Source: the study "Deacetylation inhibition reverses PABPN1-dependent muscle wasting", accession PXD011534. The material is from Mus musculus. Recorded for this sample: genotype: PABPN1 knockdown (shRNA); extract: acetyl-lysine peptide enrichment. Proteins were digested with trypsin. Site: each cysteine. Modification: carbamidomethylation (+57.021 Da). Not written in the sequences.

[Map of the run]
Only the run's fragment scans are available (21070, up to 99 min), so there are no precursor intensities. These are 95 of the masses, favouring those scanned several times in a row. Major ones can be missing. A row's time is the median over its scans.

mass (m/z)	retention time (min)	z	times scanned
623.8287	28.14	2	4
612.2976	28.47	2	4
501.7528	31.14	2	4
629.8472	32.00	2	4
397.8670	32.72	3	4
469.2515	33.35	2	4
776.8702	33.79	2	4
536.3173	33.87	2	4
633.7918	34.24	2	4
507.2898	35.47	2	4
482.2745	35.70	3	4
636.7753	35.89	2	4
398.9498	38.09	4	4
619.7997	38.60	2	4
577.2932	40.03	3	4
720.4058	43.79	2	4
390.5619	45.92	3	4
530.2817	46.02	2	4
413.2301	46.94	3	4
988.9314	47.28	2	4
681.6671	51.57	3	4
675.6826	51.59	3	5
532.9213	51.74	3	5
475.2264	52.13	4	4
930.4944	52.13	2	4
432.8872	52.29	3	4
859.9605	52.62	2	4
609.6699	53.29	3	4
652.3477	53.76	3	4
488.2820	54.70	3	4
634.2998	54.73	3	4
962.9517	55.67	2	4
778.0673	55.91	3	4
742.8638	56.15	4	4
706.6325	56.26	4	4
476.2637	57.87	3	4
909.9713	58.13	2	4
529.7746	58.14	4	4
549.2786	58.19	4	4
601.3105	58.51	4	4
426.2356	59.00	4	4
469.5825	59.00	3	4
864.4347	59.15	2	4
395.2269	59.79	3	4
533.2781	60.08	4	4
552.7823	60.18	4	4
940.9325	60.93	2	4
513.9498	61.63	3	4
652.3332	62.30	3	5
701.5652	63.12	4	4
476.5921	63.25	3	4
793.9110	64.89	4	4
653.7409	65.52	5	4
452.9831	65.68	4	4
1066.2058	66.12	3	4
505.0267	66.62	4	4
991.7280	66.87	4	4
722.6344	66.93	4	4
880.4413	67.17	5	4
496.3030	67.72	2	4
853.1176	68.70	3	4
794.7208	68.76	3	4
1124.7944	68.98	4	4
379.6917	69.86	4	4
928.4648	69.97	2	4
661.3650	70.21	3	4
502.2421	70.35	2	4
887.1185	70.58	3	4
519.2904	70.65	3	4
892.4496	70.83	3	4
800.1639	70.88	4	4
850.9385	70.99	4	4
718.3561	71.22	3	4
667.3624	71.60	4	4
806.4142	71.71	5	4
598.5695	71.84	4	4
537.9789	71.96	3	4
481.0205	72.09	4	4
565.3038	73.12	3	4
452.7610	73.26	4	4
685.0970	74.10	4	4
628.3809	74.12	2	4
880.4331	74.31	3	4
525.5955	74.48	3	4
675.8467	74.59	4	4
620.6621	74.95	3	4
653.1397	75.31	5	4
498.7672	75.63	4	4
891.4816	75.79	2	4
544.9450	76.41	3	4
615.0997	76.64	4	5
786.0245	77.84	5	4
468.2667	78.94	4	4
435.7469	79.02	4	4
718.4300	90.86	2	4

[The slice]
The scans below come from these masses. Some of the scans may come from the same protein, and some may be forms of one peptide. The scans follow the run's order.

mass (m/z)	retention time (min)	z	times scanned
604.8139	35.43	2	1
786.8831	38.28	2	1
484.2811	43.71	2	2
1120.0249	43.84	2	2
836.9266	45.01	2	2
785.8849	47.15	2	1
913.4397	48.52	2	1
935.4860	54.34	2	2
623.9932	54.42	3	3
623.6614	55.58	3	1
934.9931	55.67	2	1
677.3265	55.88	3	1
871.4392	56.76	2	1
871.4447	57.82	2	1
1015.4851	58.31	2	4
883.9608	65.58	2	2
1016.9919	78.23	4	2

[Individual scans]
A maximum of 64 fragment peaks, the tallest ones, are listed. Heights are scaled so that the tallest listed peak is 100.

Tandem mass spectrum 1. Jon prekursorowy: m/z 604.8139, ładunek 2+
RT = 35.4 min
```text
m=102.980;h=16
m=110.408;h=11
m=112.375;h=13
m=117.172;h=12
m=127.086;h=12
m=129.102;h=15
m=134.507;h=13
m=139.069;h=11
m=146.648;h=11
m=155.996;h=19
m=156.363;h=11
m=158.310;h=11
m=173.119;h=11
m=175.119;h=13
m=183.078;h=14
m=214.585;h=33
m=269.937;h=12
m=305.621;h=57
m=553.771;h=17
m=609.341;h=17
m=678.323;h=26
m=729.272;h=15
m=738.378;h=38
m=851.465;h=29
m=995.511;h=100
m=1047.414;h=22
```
Call: VNGSLETK[Acetyl]YR (confidence 99%)
Protein: Non-selective voltage-gated ion channel VDAC1 (Vdac1, Q60932)
Peak labels: 175.12 is y1+ | 609.34 is y4+ | 738.38 is y5+ | 851.47 is y6+ | 995.51 is y8+

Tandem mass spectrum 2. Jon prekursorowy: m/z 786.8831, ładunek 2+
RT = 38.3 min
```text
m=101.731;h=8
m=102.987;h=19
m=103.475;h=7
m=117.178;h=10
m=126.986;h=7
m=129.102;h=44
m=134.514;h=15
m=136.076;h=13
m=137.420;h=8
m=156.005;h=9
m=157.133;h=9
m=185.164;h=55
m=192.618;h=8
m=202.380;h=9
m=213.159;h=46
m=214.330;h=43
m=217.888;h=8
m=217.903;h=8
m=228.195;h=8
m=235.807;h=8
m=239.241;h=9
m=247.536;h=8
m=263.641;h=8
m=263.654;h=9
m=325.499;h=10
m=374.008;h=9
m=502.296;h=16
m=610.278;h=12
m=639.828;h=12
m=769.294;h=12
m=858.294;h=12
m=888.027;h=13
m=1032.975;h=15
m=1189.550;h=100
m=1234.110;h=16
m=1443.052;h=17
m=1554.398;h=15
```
Call: VLGNPSNEEMNAK[Acetyl]K (confidence 60%); else something unlisted (confidence 40%)
Protein: Myosin light chain 1/3, skeletal muscle isoform (Myl1, P05977), if the peptide is right
Peak labels: 129.10 is y1-H2O+ | 185.16 is a2+ | 213.16 is b2+ | 502.30 is y4+ | 1189.55 is y10+

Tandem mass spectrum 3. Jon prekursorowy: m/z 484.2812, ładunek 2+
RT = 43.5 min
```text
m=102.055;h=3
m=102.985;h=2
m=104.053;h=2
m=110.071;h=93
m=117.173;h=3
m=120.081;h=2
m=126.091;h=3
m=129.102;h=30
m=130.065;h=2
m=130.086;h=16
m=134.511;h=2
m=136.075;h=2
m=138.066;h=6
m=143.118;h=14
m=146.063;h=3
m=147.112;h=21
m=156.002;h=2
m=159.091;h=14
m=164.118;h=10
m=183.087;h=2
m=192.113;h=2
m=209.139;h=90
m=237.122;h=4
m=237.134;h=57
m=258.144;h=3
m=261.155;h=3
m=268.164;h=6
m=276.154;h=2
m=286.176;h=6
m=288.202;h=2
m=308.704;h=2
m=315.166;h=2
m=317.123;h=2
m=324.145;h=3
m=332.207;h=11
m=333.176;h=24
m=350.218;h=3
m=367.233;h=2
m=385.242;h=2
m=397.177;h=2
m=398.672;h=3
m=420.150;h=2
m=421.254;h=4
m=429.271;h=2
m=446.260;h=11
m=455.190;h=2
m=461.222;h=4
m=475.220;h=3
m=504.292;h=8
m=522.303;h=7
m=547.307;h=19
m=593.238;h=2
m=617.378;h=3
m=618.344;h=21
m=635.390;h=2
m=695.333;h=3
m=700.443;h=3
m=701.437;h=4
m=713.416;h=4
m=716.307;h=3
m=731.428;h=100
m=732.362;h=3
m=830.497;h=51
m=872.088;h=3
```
Call: HVLATLGEK (confidence 99%)
Protein: Myosin light chain 1/3, skeletal muscle isoform (Myl1, P05977) (or a close relative)
Peak labels: 102.06 is Imm-E | 110.07 is Imm-H | 129.10 is y1-H2O+ | 130.09 is y1-NH3+ | 147.11 is y1+ | 209.14 is a2+ | 237.13 is b2+ | 258.14 is y2-H2O+ | 268.16 is internal LAT-H2O | 276.15 is y2+ | 286.18 is internal LAT | 315.17 is y3-H2O+ | 332.21 is b3-H2O+ | 333.18 is y3+ | 350.22 is b3+ | 385.24 is internal VLAT | 421.25 is b4+ | 446.26 is y4+ | 504.29 is b5-H2O+ | 522.30 is b5+ | 547.31 is y5+ | 617.38 is b6-H2O+ | 618.34 is y6+ | 635.39 is b6+ | 713.42 is y7-H2O+ | 731.43 is y7+ | 830.50 is y8+

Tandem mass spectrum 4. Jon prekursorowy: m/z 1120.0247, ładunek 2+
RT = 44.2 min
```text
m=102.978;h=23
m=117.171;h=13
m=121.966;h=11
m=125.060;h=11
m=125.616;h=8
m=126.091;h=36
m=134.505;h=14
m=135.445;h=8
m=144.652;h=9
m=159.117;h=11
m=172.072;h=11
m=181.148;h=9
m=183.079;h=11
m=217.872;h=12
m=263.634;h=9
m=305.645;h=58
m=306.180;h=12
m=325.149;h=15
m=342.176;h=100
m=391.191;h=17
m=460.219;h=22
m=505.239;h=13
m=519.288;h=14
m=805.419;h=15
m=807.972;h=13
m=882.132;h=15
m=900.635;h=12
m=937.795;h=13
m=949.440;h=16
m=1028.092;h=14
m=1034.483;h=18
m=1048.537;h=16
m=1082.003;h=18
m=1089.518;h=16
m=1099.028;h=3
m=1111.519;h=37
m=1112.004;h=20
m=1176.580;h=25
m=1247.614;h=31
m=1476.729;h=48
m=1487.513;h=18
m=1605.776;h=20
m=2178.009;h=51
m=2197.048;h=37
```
Call: not identified

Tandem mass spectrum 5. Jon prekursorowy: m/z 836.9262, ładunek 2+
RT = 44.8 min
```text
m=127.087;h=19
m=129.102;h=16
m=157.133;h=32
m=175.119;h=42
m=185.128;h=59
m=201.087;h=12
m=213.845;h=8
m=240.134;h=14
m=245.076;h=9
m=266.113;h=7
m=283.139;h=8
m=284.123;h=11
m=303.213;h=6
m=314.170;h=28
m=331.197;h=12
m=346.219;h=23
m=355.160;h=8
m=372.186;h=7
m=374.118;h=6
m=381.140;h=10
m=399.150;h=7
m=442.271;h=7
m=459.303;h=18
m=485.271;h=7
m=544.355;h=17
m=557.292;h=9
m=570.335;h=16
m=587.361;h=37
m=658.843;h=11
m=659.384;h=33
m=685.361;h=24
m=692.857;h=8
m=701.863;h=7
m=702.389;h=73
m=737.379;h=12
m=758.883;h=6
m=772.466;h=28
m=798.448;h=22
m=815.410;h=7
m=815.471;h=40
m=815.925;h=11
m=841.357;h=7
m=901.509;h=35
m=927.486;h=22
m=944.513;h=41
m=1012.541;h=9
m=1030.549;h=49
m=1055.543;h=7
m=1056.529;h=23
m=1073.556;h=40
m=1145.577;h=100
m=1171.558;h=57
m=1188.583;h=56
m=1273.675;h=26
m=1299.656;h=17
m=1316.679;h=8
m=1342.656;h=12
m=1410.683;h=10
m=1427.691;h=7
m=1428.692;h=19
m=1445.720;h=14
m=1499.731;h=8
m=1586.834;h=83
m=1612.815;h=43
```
Call: ALEEANTELENK[Carbamyl]IR (confidence 85%); else something unlisted (confidence 15%)
Peak labels: 157.13 is a2+ | 175.12 is y1+ | 185.13 is b2+ | 314.17 is b3+ | 459.30 is y3+ | 685.36 is y5-NH3+ | 702.39 is y5+ | 798.45 is y6-NH3+ | 815.47 is y6+ | 841.36 is b8-NH3+ | 927.49 is y7-NH3+ | 944.51 is y7+ | 1342.66 is y11-NH3+

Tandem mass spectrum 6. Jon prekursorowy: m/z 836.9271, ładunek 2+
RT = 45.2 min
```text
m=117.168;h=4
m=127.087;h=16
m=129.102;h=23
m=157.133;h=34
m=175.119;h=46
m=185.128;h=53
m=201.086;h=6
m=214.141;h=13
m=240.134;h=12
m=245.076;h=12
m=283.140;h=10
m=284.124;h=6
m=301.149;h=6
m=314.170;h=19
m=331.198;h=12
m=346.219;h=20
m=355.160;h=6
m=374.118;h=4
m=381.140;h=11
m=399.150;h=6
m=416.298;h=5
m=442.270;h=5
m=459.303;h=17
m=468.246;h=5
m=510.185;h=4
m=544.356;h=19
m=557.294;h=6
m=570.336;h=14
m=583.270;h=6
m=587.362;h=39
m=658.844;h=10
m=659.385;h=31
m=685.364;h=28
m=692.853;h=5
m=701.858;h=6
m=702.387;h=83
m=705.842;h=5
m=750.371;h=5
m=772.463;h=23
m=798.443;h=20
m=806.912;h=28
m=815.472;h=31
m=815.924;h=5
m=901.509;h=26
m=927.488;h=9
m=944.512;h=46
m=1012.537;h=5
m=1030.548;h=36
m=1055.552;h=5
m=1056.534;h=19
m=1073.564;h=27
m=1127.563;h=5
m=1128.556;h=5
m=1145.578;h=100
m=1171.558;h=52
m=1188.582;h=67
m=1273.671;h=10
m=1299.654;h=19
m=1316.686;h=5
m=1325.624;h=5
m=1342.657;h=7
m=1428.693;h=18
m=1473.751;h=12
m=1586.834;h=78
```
Same precursor as scan 5 and at about the same time. The peaks in common include scan 5's b2+, b3+, y1+, y3+, y5+, y6+ and y7+.
Call: ALEEANTELENK[Carbamyl]IR (confidence 85%); else something unlisted (confidence 15%)
Peak labels: 157.13 is a2+ | 175.12 is y1+ | 185.13 is b2+ | 314.17 is b3+ | 459.30 is y3+ | 685.36 is y5-NH3+ | 702.39 is y5+ | 798.44 is y6-NH3+ | 815.47 is y6+ | 927.49 is y7-NH3+ | 944.51 is y7+ | 1342.66 is y11-NH3+

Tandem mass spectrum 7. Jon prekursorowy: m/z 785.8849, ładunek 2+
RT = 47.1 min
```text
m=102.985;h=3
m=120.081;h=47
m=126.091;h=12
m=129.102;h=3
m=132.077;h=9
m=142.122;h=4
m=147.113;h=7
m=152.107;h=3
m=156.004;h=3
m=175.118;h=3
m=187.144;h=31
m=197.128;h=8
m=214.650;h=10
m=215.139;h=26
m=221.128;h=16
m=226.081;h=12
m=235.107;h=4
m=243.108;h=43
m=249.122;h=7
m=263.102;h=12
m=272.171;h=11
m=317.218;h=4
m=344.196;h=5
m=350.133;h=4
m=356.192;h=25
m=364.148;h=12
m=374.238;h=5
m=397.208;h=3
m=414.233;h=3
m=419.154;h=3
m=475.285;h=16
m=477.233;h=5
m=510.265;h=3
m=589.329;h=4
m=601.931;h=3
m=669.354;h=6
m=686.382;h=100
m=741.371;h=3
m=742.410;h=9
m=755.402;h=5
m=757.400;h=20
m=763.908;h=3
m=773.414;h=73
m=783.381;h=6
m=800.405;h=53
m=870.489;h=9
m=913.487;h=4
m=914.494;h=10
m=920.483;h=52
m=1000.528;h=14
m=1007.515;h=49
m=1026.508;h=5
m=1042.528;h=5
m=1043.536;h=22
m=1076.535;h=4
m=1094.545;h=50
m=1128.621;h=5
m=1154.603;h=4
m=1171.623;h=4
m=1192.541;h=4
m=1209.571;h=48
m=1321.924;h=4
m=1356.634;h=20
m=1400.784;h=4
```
Call: LTFDSSFSPNTGK[Acetyl]K (confidence 90%)
Protein: Non-selective voltage-gated ion channel VDAC1 (Vdac1, Q60932)
Peak labels: 120.08 is Imm-F | 126.09 is Imm-K(ac)-NH3 | 129.10 is y1-H2O+ | 147.11 is y1+ | 187.14 is a2+ | 197.13 is b2-H2O+ | 215.14 is b2+ | 221.13 is internal TF-CO | 235.11 is internal SF | 249.12 is internal TF | 263.10 is internal FD | 317.22 is y2+ | 344.20 is b3-H2O+ | 350.13 is internal FDS | 364.15 is internal TFD | 374.24 is y3+ | 475.29 is y4+ | 477.23 is b4+ | 589.33 is y5+ | 669.35 is y6-NH3+ | 686.38 is y6+ | 755.40 is y7-H2O+ | 773.41 is y7+ | 920.48 is y8+ | 1007.52 is y9+ | 1076.54 is y10-H2O+ | 1094.55 is y10+ | 1192.54 is y11-NH3+ | 1209.57 is y11+ | 1356.63 is y12+

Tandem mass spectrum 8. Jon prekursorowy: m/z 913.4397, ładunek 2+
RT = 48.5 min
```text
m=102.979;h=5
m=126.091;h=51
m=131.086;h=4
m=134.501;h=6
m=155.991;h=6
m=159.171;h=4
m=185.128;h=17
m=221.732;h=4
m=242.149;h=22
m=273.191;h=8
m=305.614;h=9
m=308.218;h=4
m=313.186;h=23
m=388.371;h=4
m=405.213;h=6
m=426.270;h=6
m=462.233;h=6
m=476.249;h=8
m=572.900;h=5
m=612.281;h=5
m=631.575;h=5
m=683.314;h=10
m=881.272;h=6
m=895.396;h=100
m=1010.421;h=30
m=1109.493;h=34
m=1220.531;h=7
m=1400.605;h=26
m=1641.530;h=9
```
Call: IAAK[Acetyl]YQVDPDACFSAK (confidence 90%)
Protein: Non-selective voltage-gated ion channel VDAC1 (Vdac1, Q60932)
Peak labels: 126.09 is Imm-K(ac)-NH3 | 185.13 is b2+ | 242.15 is internal AK[Acetyl] | 313.19 is internal AAK[Acetyl] | 405.21 is internal AK[Acetyl]Y | 426.27 is b4+ | 462.23 is internal K[Acetyl]YQ | 476.25 is internal AAK[Acetyl]Y | 612.28 is y5+ | 683.31 is y6+ | 895.40 is y8+ | 1010.42 is y9+ | 1109.49 is y10+ | 1220.53 is y11-NH3+ | 1400.61 is y12+

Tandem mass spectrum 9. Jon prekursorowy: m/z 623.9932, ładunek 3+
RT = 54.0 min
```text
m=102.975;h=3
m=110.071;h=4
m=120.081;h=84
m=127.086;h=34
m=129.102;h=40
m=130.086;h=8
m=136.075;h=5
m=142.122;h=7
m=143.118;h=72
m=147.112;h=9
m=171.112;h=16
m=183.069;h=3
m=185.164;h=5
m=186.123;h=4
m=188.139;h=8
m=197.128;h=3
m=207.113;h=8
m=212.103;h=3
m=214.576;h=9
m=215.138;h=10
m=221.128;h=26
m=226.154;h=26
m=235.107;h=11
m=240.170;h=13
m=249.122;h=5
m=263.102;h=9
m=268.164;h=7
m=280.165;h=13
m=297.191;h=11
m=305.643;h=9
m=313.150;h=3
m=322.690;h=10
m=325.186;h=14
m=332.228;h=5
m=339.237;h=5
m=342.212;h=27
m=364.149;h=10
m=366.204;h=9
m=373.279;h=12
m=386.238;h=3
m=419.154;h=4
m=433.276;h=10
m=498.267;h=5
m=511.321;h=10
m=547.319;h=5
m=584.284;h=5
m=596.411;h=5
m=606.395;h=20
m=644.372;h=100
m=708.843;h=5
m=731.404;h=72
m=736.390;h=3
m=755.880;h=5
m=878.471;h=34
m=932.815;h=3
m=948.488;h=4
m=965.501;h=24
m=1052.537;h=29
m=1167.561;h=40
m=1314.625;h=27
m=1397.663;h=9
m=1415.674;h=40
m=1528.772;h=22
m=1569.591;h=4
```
Call: GLK[Acetyl]LTFDSSFSPNTGKK with an M+1 precursor (confidence 99%)
Protein: Non-selective voltage-gated ion channel VDAC1 (Vdac1, Q60932)
Peak labels: 120.08 is Imm-F | 129.10 is y1-H2O+ | 130.09 is y1-NH3+ | 143.12 is a2+ | 147.11 is y1+ | 171.11 is b2+ | 186.12 is internal GK | 197.13 is internal LT-H2O | 207.11 is internal SF-CO | 212.10 is internal PN | 215.14 is internal LT | 221.13 is internal TF-CO | 235.11 is internal SF | 249.12 is internal TF | 263.10 is internal FD | 313.15 is internal PNT | 322.69 is y6++ | 332.23 is y3+ | 364.15 is internal TFD | 366.20 is y7++ | 433.28 is y4+ | 498.27 is internal PNTGK | 547.32 is y5+ | 584.28 is y11++ | 644.37 is y6+ | 731.40 is y7+ | 755.88 is y14-H2O++ | 878.47 is y8+ | 965.50 is y9+ | 1052.54 is y10+ | 1167.56 is y11+ | 1314.63 is y12+ | 1397.66 is y13-H2O+ | 1415.67 is y13+ | 1528.77 is y14+

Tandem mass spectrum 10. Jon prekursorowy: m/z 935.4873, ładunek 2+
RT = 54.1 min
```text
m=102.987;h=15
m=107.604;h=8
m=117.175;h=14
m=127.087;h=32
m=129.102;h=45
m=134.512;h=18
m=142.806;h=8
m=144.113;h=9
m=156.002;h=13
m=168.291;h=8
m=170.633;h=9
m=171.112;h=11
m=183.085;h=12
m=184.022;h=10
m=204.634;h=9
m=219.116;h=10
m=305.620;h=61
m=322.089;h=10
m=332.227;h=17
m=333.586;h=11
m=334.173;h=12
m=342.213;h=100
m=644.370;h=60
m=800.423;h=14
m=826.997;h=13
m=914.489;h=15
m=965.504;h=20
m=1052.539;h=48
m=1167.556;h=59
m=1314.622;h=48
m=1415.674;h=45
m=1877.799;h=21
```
Call: GLK[Acetyl]LTFDSSFSPNTGKK with an M+1 precursor (confidence 99%)
Protein: Non-selective voltage-gated ion channel VDAC1 (Vdac1, Q60932)
Peak labels: 129.10 is y1-H2O+ | 171.11 is b2+ | 332.23 is y3+ | 644.37 is y6+ | 800.42 is b7-NH3+ | 965.50 is y9+ | 1052.54 is y10+ | 1167.56 is y11+ | 1314.62 is y12+ | 1415.67 is y13+

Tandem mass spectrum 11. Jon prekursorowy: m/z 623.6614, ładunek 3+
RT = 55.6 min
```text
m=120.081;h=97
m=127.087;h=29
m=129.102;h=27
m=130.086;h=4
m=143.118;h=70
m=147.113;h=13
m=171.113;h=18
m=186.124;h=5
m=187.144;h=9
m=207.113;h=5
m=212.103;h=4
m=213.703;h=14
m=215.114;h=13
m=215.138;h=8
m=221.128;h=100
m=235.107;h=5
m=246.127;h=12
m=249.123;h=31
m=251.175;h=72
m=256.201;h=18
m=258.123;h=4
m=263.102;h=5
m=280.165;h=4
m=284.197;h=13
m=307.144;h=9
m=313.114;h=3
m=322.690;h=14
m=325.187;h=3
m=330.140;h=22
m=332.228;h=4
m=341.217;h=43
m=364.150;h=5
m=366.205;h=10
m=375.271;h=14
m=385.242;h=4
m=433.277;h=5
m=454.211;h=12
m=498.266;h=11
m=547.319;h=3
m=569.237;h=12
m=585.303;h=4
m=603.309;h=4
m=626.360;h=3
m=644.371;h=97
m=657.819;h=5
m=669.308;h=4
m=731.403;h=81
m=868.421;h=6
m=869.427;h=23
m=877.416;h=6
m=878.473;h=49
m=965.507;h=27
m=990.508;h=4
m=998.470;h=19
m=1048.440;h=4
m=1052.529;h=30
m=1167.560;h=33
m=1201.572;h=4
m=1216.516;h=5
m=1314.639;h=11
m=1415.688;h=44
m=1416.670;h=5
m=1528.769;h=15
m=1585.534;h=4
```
Call: GLK[Acetyl]LTFDSSFSPNTGKK (confidence 99%)
Protein: Non-selective voltage-gated ion channel VDAC1 (Vdac1, Q60932)
Peak labels: 120.08 is Imm-F | 129.10 is y1-H2O+ | 130.09 is y1-NH3+ | 143.12 is a2+ | 147.11 is y1+ | 171.11 is b2+ | 186.12 is internal GK | 187.14 is internal LT-CO | 207.11 is internal SF-CO | 212.10 is internal PN | 215.14 is internal LT | 221.13 is internal TF-CO | 235.11 is internal SF | 249.12 is internal TF | 256.20 is internal LK[Acetyl]-CO | 263.10 is internal FD | 284.20 is internal LK[Acetyl] | 322.69 is y6++ | 332.23 is y3+ | 341.22 is b3+ | 364.15 is internal TFD | 366.21 is y7++ | 385.24 is internal K[Acetyl]LT | 433.28 is y4+ | 498.27 is internal PNTGK | 547.32 is y5+ | 626.36 is y6-H2O+ | 644.37 is y6+ | 657.82 is y12++ | 731.40 is y7+ | 878.47 is y8+ | 965.51 is y9+ | 1052.53 is y10+ | 1167.56 is y11+ | 1314.64 is y12+ | 1415.69 is y13+ | 1528.77 is y14+

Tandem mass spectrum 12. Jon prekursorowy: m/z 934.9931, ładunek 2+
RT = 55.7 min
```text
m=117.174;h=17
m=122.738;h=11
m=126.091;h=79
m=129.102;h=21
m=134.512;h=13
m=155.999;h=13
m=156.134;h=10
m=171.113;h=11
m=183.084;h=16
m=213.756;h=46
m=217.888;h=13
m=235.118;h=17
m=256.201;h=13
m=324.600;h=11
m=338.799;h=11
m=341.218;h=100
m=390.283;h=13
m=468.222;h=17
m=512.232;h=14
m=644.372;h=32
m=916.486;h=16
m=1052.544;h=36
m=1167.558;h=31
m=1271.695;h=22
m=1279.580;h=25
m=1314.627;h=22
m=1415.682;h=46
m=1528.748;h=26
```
Same neutral mass as scan 11, in a different charge state and at about the same time. Shared peaks include scan 11's b2+, b3+, y6+, y10+, y11+, y12+, y13+ and y14+.
Call: GLK[Acetyl]LTFDSSFSPNTGKK (confidence 90%)
Protein: Non-selective voltage-gated ion channel VDAC1 (Vdac1, Q60932)
Peak labels: 126.09 is Imm-K(ac)-NH3 | 129.10 is y1-H2O+ | 171.11 is b2+ | 341.22 is b3+ | 644.37 is y6+ | 1052.54 is y10+ | 1167.56 is y11+ | 1314.63 is y12+ | 1415.68 is y13+ | 1528.75 is y14+

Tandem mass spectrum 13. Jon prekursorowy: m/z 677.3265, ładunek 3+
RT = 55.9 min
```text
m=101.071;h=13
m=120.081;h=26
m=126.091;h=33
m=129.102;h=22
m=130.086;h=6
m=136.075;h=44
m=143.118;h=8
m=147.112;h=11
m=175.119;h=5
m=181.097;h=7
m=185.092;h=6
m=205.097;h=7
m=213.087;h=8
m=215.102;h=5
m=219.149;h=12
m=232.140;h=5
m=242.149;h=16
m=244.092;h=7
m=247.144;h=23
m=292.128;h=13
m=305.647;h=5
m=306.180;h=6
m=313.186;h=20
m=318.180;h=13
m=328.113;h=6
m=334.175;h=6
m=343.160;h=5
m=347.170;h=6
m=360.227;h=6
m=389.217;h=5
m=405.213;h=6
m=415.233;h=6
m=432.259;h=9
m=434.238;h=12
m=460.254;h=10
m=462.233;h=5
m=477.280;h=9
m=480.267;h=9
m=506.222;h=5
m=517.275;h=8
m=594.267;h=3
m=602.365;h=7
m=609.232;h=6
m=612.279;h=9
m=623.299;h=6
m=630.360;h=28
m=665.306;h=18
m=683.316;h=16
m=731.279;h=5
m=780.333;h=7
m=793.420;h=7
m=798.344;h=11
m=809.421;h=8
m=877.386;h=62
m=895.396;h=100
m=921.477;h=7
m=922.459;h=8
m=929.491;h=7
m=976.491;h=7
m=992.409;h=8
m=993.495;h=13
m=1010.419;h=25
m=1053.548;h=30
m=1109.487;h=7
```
Against scan 8, this peptide measures about 204.09 Da heavier. Recurring here: scan 8's y5+, y6+, y8+, y9+ and y10+. Moved by the same mass: that scan's b2+ to 389.22 (b4+ here), b4+ to 630.36 (b6+ here).
Call: FGIAAK[Acetyl]YQVDPDACFSAK (confidence 99%)
Protein: Non-selective voltage-gated ion channel VDAC1 (Vdac1, Q60932)
Peak labels: 101.07 is Imm-Q | 120.08 is Imm-F | 126.09 is Imm-K(ac)-NH3 | 129.10 is y1-H2O+ | 130.09 is y1-NH3+ | 136.08 is Imm-Y | 143.12 is Imm-K(ac) | 147.11 is y1+ | 185.09 is internal DP-CO | 205.10 is b2+ | 213.09 is internal DP | 215.10 is internal VD | 242.15 is internal AK[Acetyl] | 292.13 is internal YQ | 306.18 is internal K[Acetyl]Y-CO | 313.19 is internal AAK[Acetyl] | 318.18 is b3+ | 328.11 is internal DPD | 334.18 is internal K[Acetyl]Y | 343.16 is internal QVD | 389.22 is b4+ | 405.21 is internal AK[Acetyl]Y | 432.26 is a5+ | 434.24 is y4-H2O+ | 460.25 is b5+ | 462.23 is internal K[Acetyl]YQ | 506.22 is internal YQVD | 594.27 is y5-H2O+ | 602.37 is a6+ | 612.28 is y5+ | 630.36 is b6+ | 665.31 is y6-H2O+ | 683.32 is y6+ | 780.33 is y7-H2O+ | 793.42 is b7+ | 798.34 is y7+ | 877.39 is y8-H2O+ | 895.40 is y8+ | 921.48 is b8+ | 992.41 is y9-H2O+ | 1010.42 is y9+ | 1109.49 is y10+

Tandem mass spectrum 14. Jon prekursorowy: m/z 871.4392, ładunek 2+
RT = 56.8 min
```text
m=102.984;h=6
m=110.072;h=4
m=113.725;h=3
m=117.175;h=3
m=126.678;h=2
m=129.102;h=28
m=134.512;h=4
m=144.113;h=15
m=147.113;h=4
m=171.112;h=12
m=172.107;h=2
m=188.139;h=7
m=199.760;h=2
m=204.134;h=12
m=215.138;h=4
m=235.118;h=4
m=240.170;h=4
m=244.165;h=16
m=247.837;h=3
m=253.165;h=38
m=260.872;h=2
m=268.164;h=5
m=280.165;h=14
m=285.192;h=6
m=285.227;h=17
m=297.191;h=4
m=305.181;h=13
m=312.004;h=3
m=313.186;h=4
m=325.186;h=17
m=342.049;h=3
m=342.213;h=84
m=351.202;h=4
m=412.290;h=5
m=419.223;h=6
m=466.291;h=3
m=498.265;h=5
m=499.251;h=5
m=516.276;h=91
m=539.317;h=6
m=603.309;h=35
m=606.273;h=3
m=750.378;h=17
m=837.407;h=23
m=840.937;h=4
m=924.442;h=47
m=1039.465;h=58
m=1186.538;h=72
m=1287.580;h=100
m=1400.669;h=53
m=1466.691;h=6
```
Call: GLK[Acetyl]LTFDSSFSPNTGK with an M+1 precursor (confidence 99%)
Protein: Non-selective voltage-gated ion channel VDAC1 (Vdac1, Q60932)
Peak labels: 129.10 is y1-H2O+ | 147.11 is y1+ | 171.11 is b2+ | 204.13 is y2+ | 215.14 is internal LT | 305.18 is y3+ | 419.22 is y4+ | 498.27 is y5-H2O+ | 499.25 is y5-NH3+ | 516.28 is y5+ | 603.31 is y6+ | 750.38 is y7+ | 837.41 is y8+ | 924.44 is y9+ | 1039.47 is y10+ | 1186.54 is y11+ | 1287.58 is y12+ | 1400.67 is y13+

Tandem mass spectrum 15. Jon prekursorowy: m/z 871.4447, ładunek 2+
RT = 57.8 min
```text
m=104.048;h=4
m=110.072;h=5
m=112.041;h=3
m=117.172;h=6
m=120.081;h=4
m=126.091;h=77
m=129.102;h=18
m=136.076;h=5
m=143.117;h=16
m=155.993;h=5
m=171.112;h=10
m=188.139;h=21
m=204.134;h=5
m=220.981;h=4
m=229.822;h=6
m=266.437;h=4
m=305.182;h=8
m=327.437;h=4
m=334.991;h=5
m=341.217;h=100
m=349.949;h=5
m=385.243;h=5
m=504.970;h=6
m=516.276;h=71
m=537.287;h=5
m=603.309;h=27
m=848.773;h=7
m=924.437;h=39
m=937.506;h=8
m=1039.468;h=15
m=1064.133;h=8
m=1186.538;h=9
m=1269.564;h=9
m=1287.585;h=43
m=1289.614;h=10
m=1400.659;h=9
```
Call: GLK[Acetyl]LTFDSSFSPNTGK with an M+1 precursor (confidence 99%)
Protein: Non-selective voltage-gated ion channel VDAC1 (Vdac1, Q60932)
Peak labels: 120.08 is Imm-F | 126.09 is Imm-K(ac)-NH3 | 129.10 is y1-H2O+ | 143.12 is a2+ | 171.11 is b2+ | 204.13 is y2+ | 305.18 is y3+ | 341.22 is b3+ | 385.24 is internal K[Acetyl]LT | 516.28 is y5+ | 603.31 is y6+ | 924.44 is y9+ | 1039.47 is y10+ | 1186.54 is y11+ | 1269.56 is y12-H2O+ | 1287.59 is y12+ | 1400.66 is y13+

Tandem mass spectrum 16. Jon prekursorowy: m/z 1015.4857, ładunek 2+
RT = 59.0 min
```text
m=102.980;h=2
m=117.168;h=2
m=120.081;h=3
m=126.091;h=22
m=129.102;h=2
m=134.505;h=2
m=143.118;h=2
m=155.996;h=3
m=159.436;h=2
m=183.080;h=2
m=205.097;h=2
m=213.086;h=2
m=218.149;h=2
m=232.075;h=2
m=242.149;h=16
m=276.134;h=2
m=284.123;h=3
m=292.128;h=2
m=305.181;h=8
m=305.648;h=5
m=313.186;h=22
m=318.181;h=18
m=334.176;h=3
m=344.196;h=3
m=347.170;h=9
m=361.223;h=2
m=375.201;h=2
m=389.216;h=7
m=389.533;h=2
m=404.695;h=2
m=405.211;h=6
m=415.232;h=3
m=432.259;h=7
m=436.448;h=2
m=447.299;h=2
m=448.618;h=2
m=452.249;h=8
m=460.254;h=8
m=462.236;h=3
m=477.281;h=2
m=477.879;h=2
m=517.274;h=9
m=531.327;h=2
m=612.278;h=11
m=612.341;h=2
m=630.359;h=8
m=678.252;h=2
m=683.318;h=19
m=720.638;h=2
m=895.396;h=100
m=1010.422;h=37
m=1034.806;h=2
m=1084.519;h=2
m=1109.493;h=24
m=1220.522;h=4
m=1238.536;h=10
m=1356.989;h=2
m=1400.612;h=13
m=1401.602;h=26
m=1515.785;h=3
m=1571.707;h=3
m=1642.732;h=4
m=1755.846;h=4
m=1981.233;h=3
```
Same neutral mass as scan 13, in a different charge state, but 3 min later. The peaks in common include that scan's b4+, b5+, b6+, y5+, y6+, y8+, y9+ and y10+.
Call: FGIAAK[Acetyl]YQVDPDACFSAK (confidence 99%)
Protein: Non-selective voltage-gated ion channel VDAC1 (Vdac1, Q60932)
Peak labels: 120.08 is Imm-F | 126.09 is Imm-K(ac)-NH3 | 129.10 is y1-H2O+ | 143.12 is Imm-K(ac) | 205.10 is b2+ | 213.09 is internal DP | 218.15 is y2+ | 232.08 is internal AC | 242.15 is internal AK[Acetyl] | 284.12 is internal PDA | 292.13 is internal YQ | 305.18 is y3+ | 313.19 is internal AAK[Acetyl] | 318.18 is b3+ | 334.18 is internal K[Acetyl]Y | 361.22 is a4+ | 389.22 is b4+ | 405.21 is internal AK[Acetyl]Y | 432.26 is a5+ | 452.25 is y4+ | 460.25 is b5+ | 462.24 is internal K[Acetyl]YQ | 612.28 is y5+ | 630.36 is b6+ | 678.25 is internal PDACFS | 683.32 is y6+ | 895.40 is y8+ | 1010.42 is y9+ | 1109.49 is y10+ | 1220.52 is y11-NH3+ | 1400.61 is y12+

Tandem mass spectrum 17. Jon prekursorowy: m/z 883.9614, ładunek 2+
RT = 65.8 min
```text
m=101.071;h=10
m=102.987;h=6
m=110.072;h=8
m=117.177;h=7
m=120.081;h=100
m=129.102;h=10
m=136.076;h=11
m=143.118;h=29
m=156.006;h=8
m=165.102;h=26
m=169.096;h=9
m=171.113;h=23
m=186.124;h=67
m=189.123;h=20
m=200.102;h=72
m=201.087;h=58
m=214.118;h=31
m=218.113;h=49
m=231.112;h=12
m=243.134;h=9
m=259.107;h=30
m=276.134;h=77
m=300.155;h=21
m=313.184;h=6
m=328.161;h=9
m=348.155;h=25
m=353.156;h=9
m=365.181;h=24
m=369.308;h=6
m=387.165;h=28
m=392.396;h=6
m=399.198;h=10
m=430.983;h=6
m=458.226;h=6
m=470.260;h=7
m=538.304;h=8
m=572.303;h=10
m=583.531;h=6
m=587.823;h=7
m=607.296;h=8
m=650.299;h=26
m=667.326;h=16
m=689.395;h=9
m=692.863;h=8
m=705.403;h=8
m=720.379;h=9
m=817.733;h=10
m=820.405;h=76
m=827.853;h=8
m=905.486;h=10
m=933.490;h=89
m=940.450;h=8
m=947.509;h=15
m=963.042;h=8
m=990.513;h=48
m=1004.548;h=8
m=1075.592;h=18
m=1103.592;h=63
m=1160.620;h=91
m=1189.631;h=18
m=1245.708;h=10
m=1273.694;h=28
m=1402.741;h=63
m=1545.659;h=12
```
Call: NVNAGGHK[Acetyl]LGLGLEFQA (confidence 99%)
Protein: Non-selective voltage-gated ion channel VDAC1 (Vdac1, Q60932)
Peak labels: 101.07 is Imm-Q | 110.07 is Imm-H | 120.08 is Imm-F | 143.12 is Imm-K(ac) | 171.11 is internal LG | 186.12 is a2+ | 200.10 is y2-H2O+ | 201.09 is y2-NH3+ | 214.12 is b2+ | 218.11 is y2+ | 243.13 is internal LE | 276.13 is internal FQ | 300.16 is internal GLE | 328.16 is b3+ | 348.16 is y3-NH3+ | 365.18 is y3+ | 399.20 is b4+ | 572.30 is b12-NH3++ | 650.30 is b7+ | 692.86 is b14-H2O++ | 720.38 is y14++ | 820.41 is b8+ | 933.49 is b9+ | 990.51 is b10+ | 1103.59 is b11+ | 1160.62 is b12+ | 1245.71 is a13+ | 1273.69 is b13+ | 1402.74 is b14+

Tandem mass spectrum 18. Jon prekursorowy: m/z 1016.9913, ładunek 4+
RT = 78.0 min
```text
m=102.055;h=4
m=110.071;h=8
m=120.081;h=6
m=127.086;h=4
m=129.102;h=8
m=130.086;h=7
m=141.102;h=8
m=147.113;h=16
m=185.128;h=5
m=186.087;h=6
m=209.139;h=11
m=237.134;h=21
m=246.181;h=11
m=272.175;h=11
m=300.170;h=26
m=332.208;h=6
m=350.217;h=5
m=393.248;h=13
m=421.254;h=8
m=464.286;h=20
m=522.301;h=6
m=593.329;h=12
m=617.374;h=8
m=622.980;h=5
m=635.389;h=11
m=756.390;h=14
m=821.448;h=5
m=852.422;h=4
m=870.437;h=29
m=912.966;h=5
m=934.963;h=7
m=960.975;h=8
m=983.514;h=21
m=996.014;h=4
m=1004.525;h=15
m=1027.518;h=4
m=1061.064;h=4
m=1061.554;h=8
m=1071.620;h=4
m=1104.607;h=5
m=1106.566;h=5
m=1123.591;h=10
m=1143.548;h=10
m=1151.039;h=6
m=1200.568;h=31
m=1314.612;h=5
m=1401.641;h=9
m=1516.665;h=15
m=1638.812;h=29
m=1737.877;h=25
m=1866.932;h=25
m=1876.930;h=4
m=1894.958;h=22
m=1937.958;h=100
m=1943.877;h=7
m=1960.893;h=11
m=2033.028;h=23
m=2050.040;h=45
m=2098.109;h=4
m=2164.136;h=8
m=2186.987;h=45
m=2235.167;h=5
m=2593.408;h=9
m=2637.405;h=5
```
Against scan 3, the neutral mass is about 3097.39 Da heavier. Recurring here: that scan's b2+, b3+, b4+, b5+, b6+ and y1+.
Call: HVLATLGEK[Carbamyl]MKEEEVEALLAGQEDSNGCINYEAFVK (confidence 85%); else something unlisted (confidence 15%)
Protein: Myosin light chain 1/3, skeletal muscle isoform (Myl1, P05977)
Peak labels: 102.06 is Imm-E | 110.07 is Imm-H | 120.08 is Imm-F | 129.10 is y1-H2O+ | 130.09 is y1-NH3+ | 147.11 is y1+ | 185.13 is internal LA | 186.09 is internal GQ | 209.14 is a2+ | 237.13 is b2+ | 246.18 is y2+ | 332.21 is b3-H2O+ | 350.22 is b3+ | 393.25 is y3+ | 421.25 is b4+ | 464.29 is y4+ | 522.30 is b5+ | 593.33 is y5+ | 617.37 is b6-H2O+ | 622.98 is b16+++ | 635.39 is b6+ | 756.39 is y6+ | 821.45 is b8+ | 852.42 is y7-H2O+ | 870.44 is y7+ | 960.98 is b17-NH3++ | 983.51 is y8+ | 1106.57 is b10-NH3+ | 1123.59 is b10+ | 1143.55 is y9+ | 1200.57 is y10+ | 1314.61 is y11+ | 1401.64 is y12+ | 1516.67 is y13+ | 1638.81 is b14+ | 1737.88 is b15+ | 1866.93 is b16+ | 1937.96 is b17+ | 2033.03 is b18-H2O+ | 2164.14 is b19+ | 2235.17 is b20+

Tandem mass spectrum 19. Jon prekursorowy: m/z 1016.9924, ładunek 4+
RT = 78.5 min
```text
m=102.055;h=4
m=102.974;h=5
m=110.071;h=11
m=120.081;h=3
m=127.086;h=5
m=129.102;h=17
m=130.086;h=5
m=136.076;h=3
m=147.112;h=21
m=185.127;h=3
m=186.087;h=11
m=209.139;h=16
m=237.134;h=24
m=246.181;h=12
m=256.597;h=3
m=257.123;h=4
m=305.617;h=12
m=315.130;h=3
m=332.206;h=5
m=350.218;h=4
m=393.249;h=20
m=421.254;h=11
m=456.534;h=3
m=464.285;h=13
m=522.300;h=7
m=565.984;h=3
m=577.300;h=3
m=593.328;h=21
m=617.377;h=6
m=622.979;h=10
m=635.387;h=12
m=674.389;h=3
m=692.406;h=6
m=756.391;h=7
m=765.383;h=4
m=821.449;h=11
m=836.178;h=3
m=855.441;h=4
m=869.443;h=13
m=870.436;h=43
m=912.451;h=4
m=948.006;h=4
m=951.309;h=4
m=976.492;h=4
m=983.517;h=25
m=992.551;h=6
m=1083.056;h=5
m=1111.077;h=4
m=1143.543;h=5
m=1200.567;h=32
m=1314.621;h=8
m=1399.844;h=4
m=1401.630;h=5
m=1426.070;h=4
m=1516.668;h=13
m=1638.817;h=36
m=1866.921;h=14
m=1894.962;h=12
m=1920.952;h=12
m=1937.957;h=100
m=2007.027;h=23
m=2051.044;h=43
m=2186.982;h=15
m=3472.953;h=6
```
Same precursor as scan 18 and at about the same time. Shared peaks include scan 18's y5+, y6+, y7+, y8+, y9+, y10+, y11+ and y13+.
Call: HVLATLGEK[Carbamyl]MKEEEVEALLAGQEDSNGCINYEAFVK (confidence 85%); else something unlisted (confidence 15%)
Protein: Myosin light chain 1/3, skeletal muscle isoform (Myl1, P05977)
Peak labels: 102.06 is Imm-E | 110.07 is Imm-H | 120.08 is Imm-F | 129.10 is y1-H2O+ | 130.09 is y1-NH3+ | 136.08 is Imm-Y | 147.11 is y1+ | 185.13 is internal LA | 186.09 is internal GQ | 209.14 is a2+ | 237.13 is b2+ | 246.18 is y2+ | 257.12 is internal AGQ | 315.13 is internal GQE | 332.21 is b3-H2O+ | 350.22 is b3+ | 393.25 is y3+ | 421.25 is b4+ | 464.29 is y4+ | 522.30 is b5+ | 593.33 is y5+ | 617.38 is b6-H2O+ | 622.98 is b16+++ | 635.39 is b6+ | 692.41 is b7+ | 756.39 is y6+ | 821.45 is b8+ | 869.44 is b15++ | 870.44 is y7+ | 983.52 is y8+ | 992.55 is b9+ | 1143.54 is y9+ | 1200.57 is y10+ | 1314.62 is y11+ | 1516.67 is y13+ | 1638.82 is b14+ | 1866.92 is b16+ | 1937.96 is b17+ | 2051.04 is b18+

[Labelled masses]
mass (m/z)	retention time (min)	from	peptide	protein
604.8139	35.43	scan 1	VNGSLETK[Acetyl]YR	Vdac1
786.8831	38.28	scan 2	VLGNPSNEEMNAK[Acetyl]K (uncertain)	Myl1, if the peptide is right
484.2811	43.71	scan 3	HVLATLGEK	Myl1 (or a close relative)
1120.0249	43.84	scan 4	not assigned	-
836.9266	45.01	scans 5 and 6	ALEEANTELENK[Carbamyl]IR	-
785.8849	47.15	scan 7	LTFDSSFSPNTGK[Acetyl]K	Vdac1
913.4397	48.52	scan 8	IAAK[Acetyl]YQVDPDACFSAK	Vdac1
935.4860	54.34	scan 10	GLK[Acetyl]LTFDSSFSPNTGKK with an M+1 precursor	Vdac1
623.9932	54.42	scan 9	GLK[Acetyl]LTFDSSFSPNTGKK with an M+1 precursor	Vdac1
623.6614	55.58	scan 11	GLK[Acetyl]LTFDSSFSPNTGKK	Vdac1
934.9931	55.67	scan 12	GLK[Acetyl]LTFDSSFSPNTGKK	Vdac1
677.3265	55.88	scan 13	FGIAAK[Acetyl]YQVDPDACFSAK	Vdac1
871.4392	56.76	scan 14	GLK[Acetyl]LTFDSSFSPNTGK with an M+1 precursor	Vdac1
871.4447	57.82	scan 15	GLK[Acetyl]LTFDSSFSPNTGK with an M+1 precursor	Vdac1
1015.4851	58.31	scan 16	FGIAAK[Acetyl]YQVDPDACFSAK	Vdac1
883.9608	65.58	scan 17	NVNAGGHK[Acetyl]LGLGLEFQA	Vdac1
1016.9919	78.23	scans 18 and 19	HVLATLGEK[Carbamyl]MKEEEVEALLAGQEDSNGCINYEAFVK	Myl1

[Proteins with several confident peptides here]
- Scans 1, 7, 8, 9, 10, 11, 12, 13, 14, 15, 16 and 17: 7 peptides of Non-selective voltage-gated ion channel VDAC1 (Vdac1, Q60932). These scans cover residues 67-76, 107-123, 232-249 and 280-296 of its 296 residues.
- Scans 3, 18 and 19: 2 peptides of Myosin light chain 1/3, skeletal muscle isoform (Myl1, P05977). These scans cover residues 148-183 of its 188 residues. 1 of the peptides could also come from a close relative. Scan 2 may belong here too.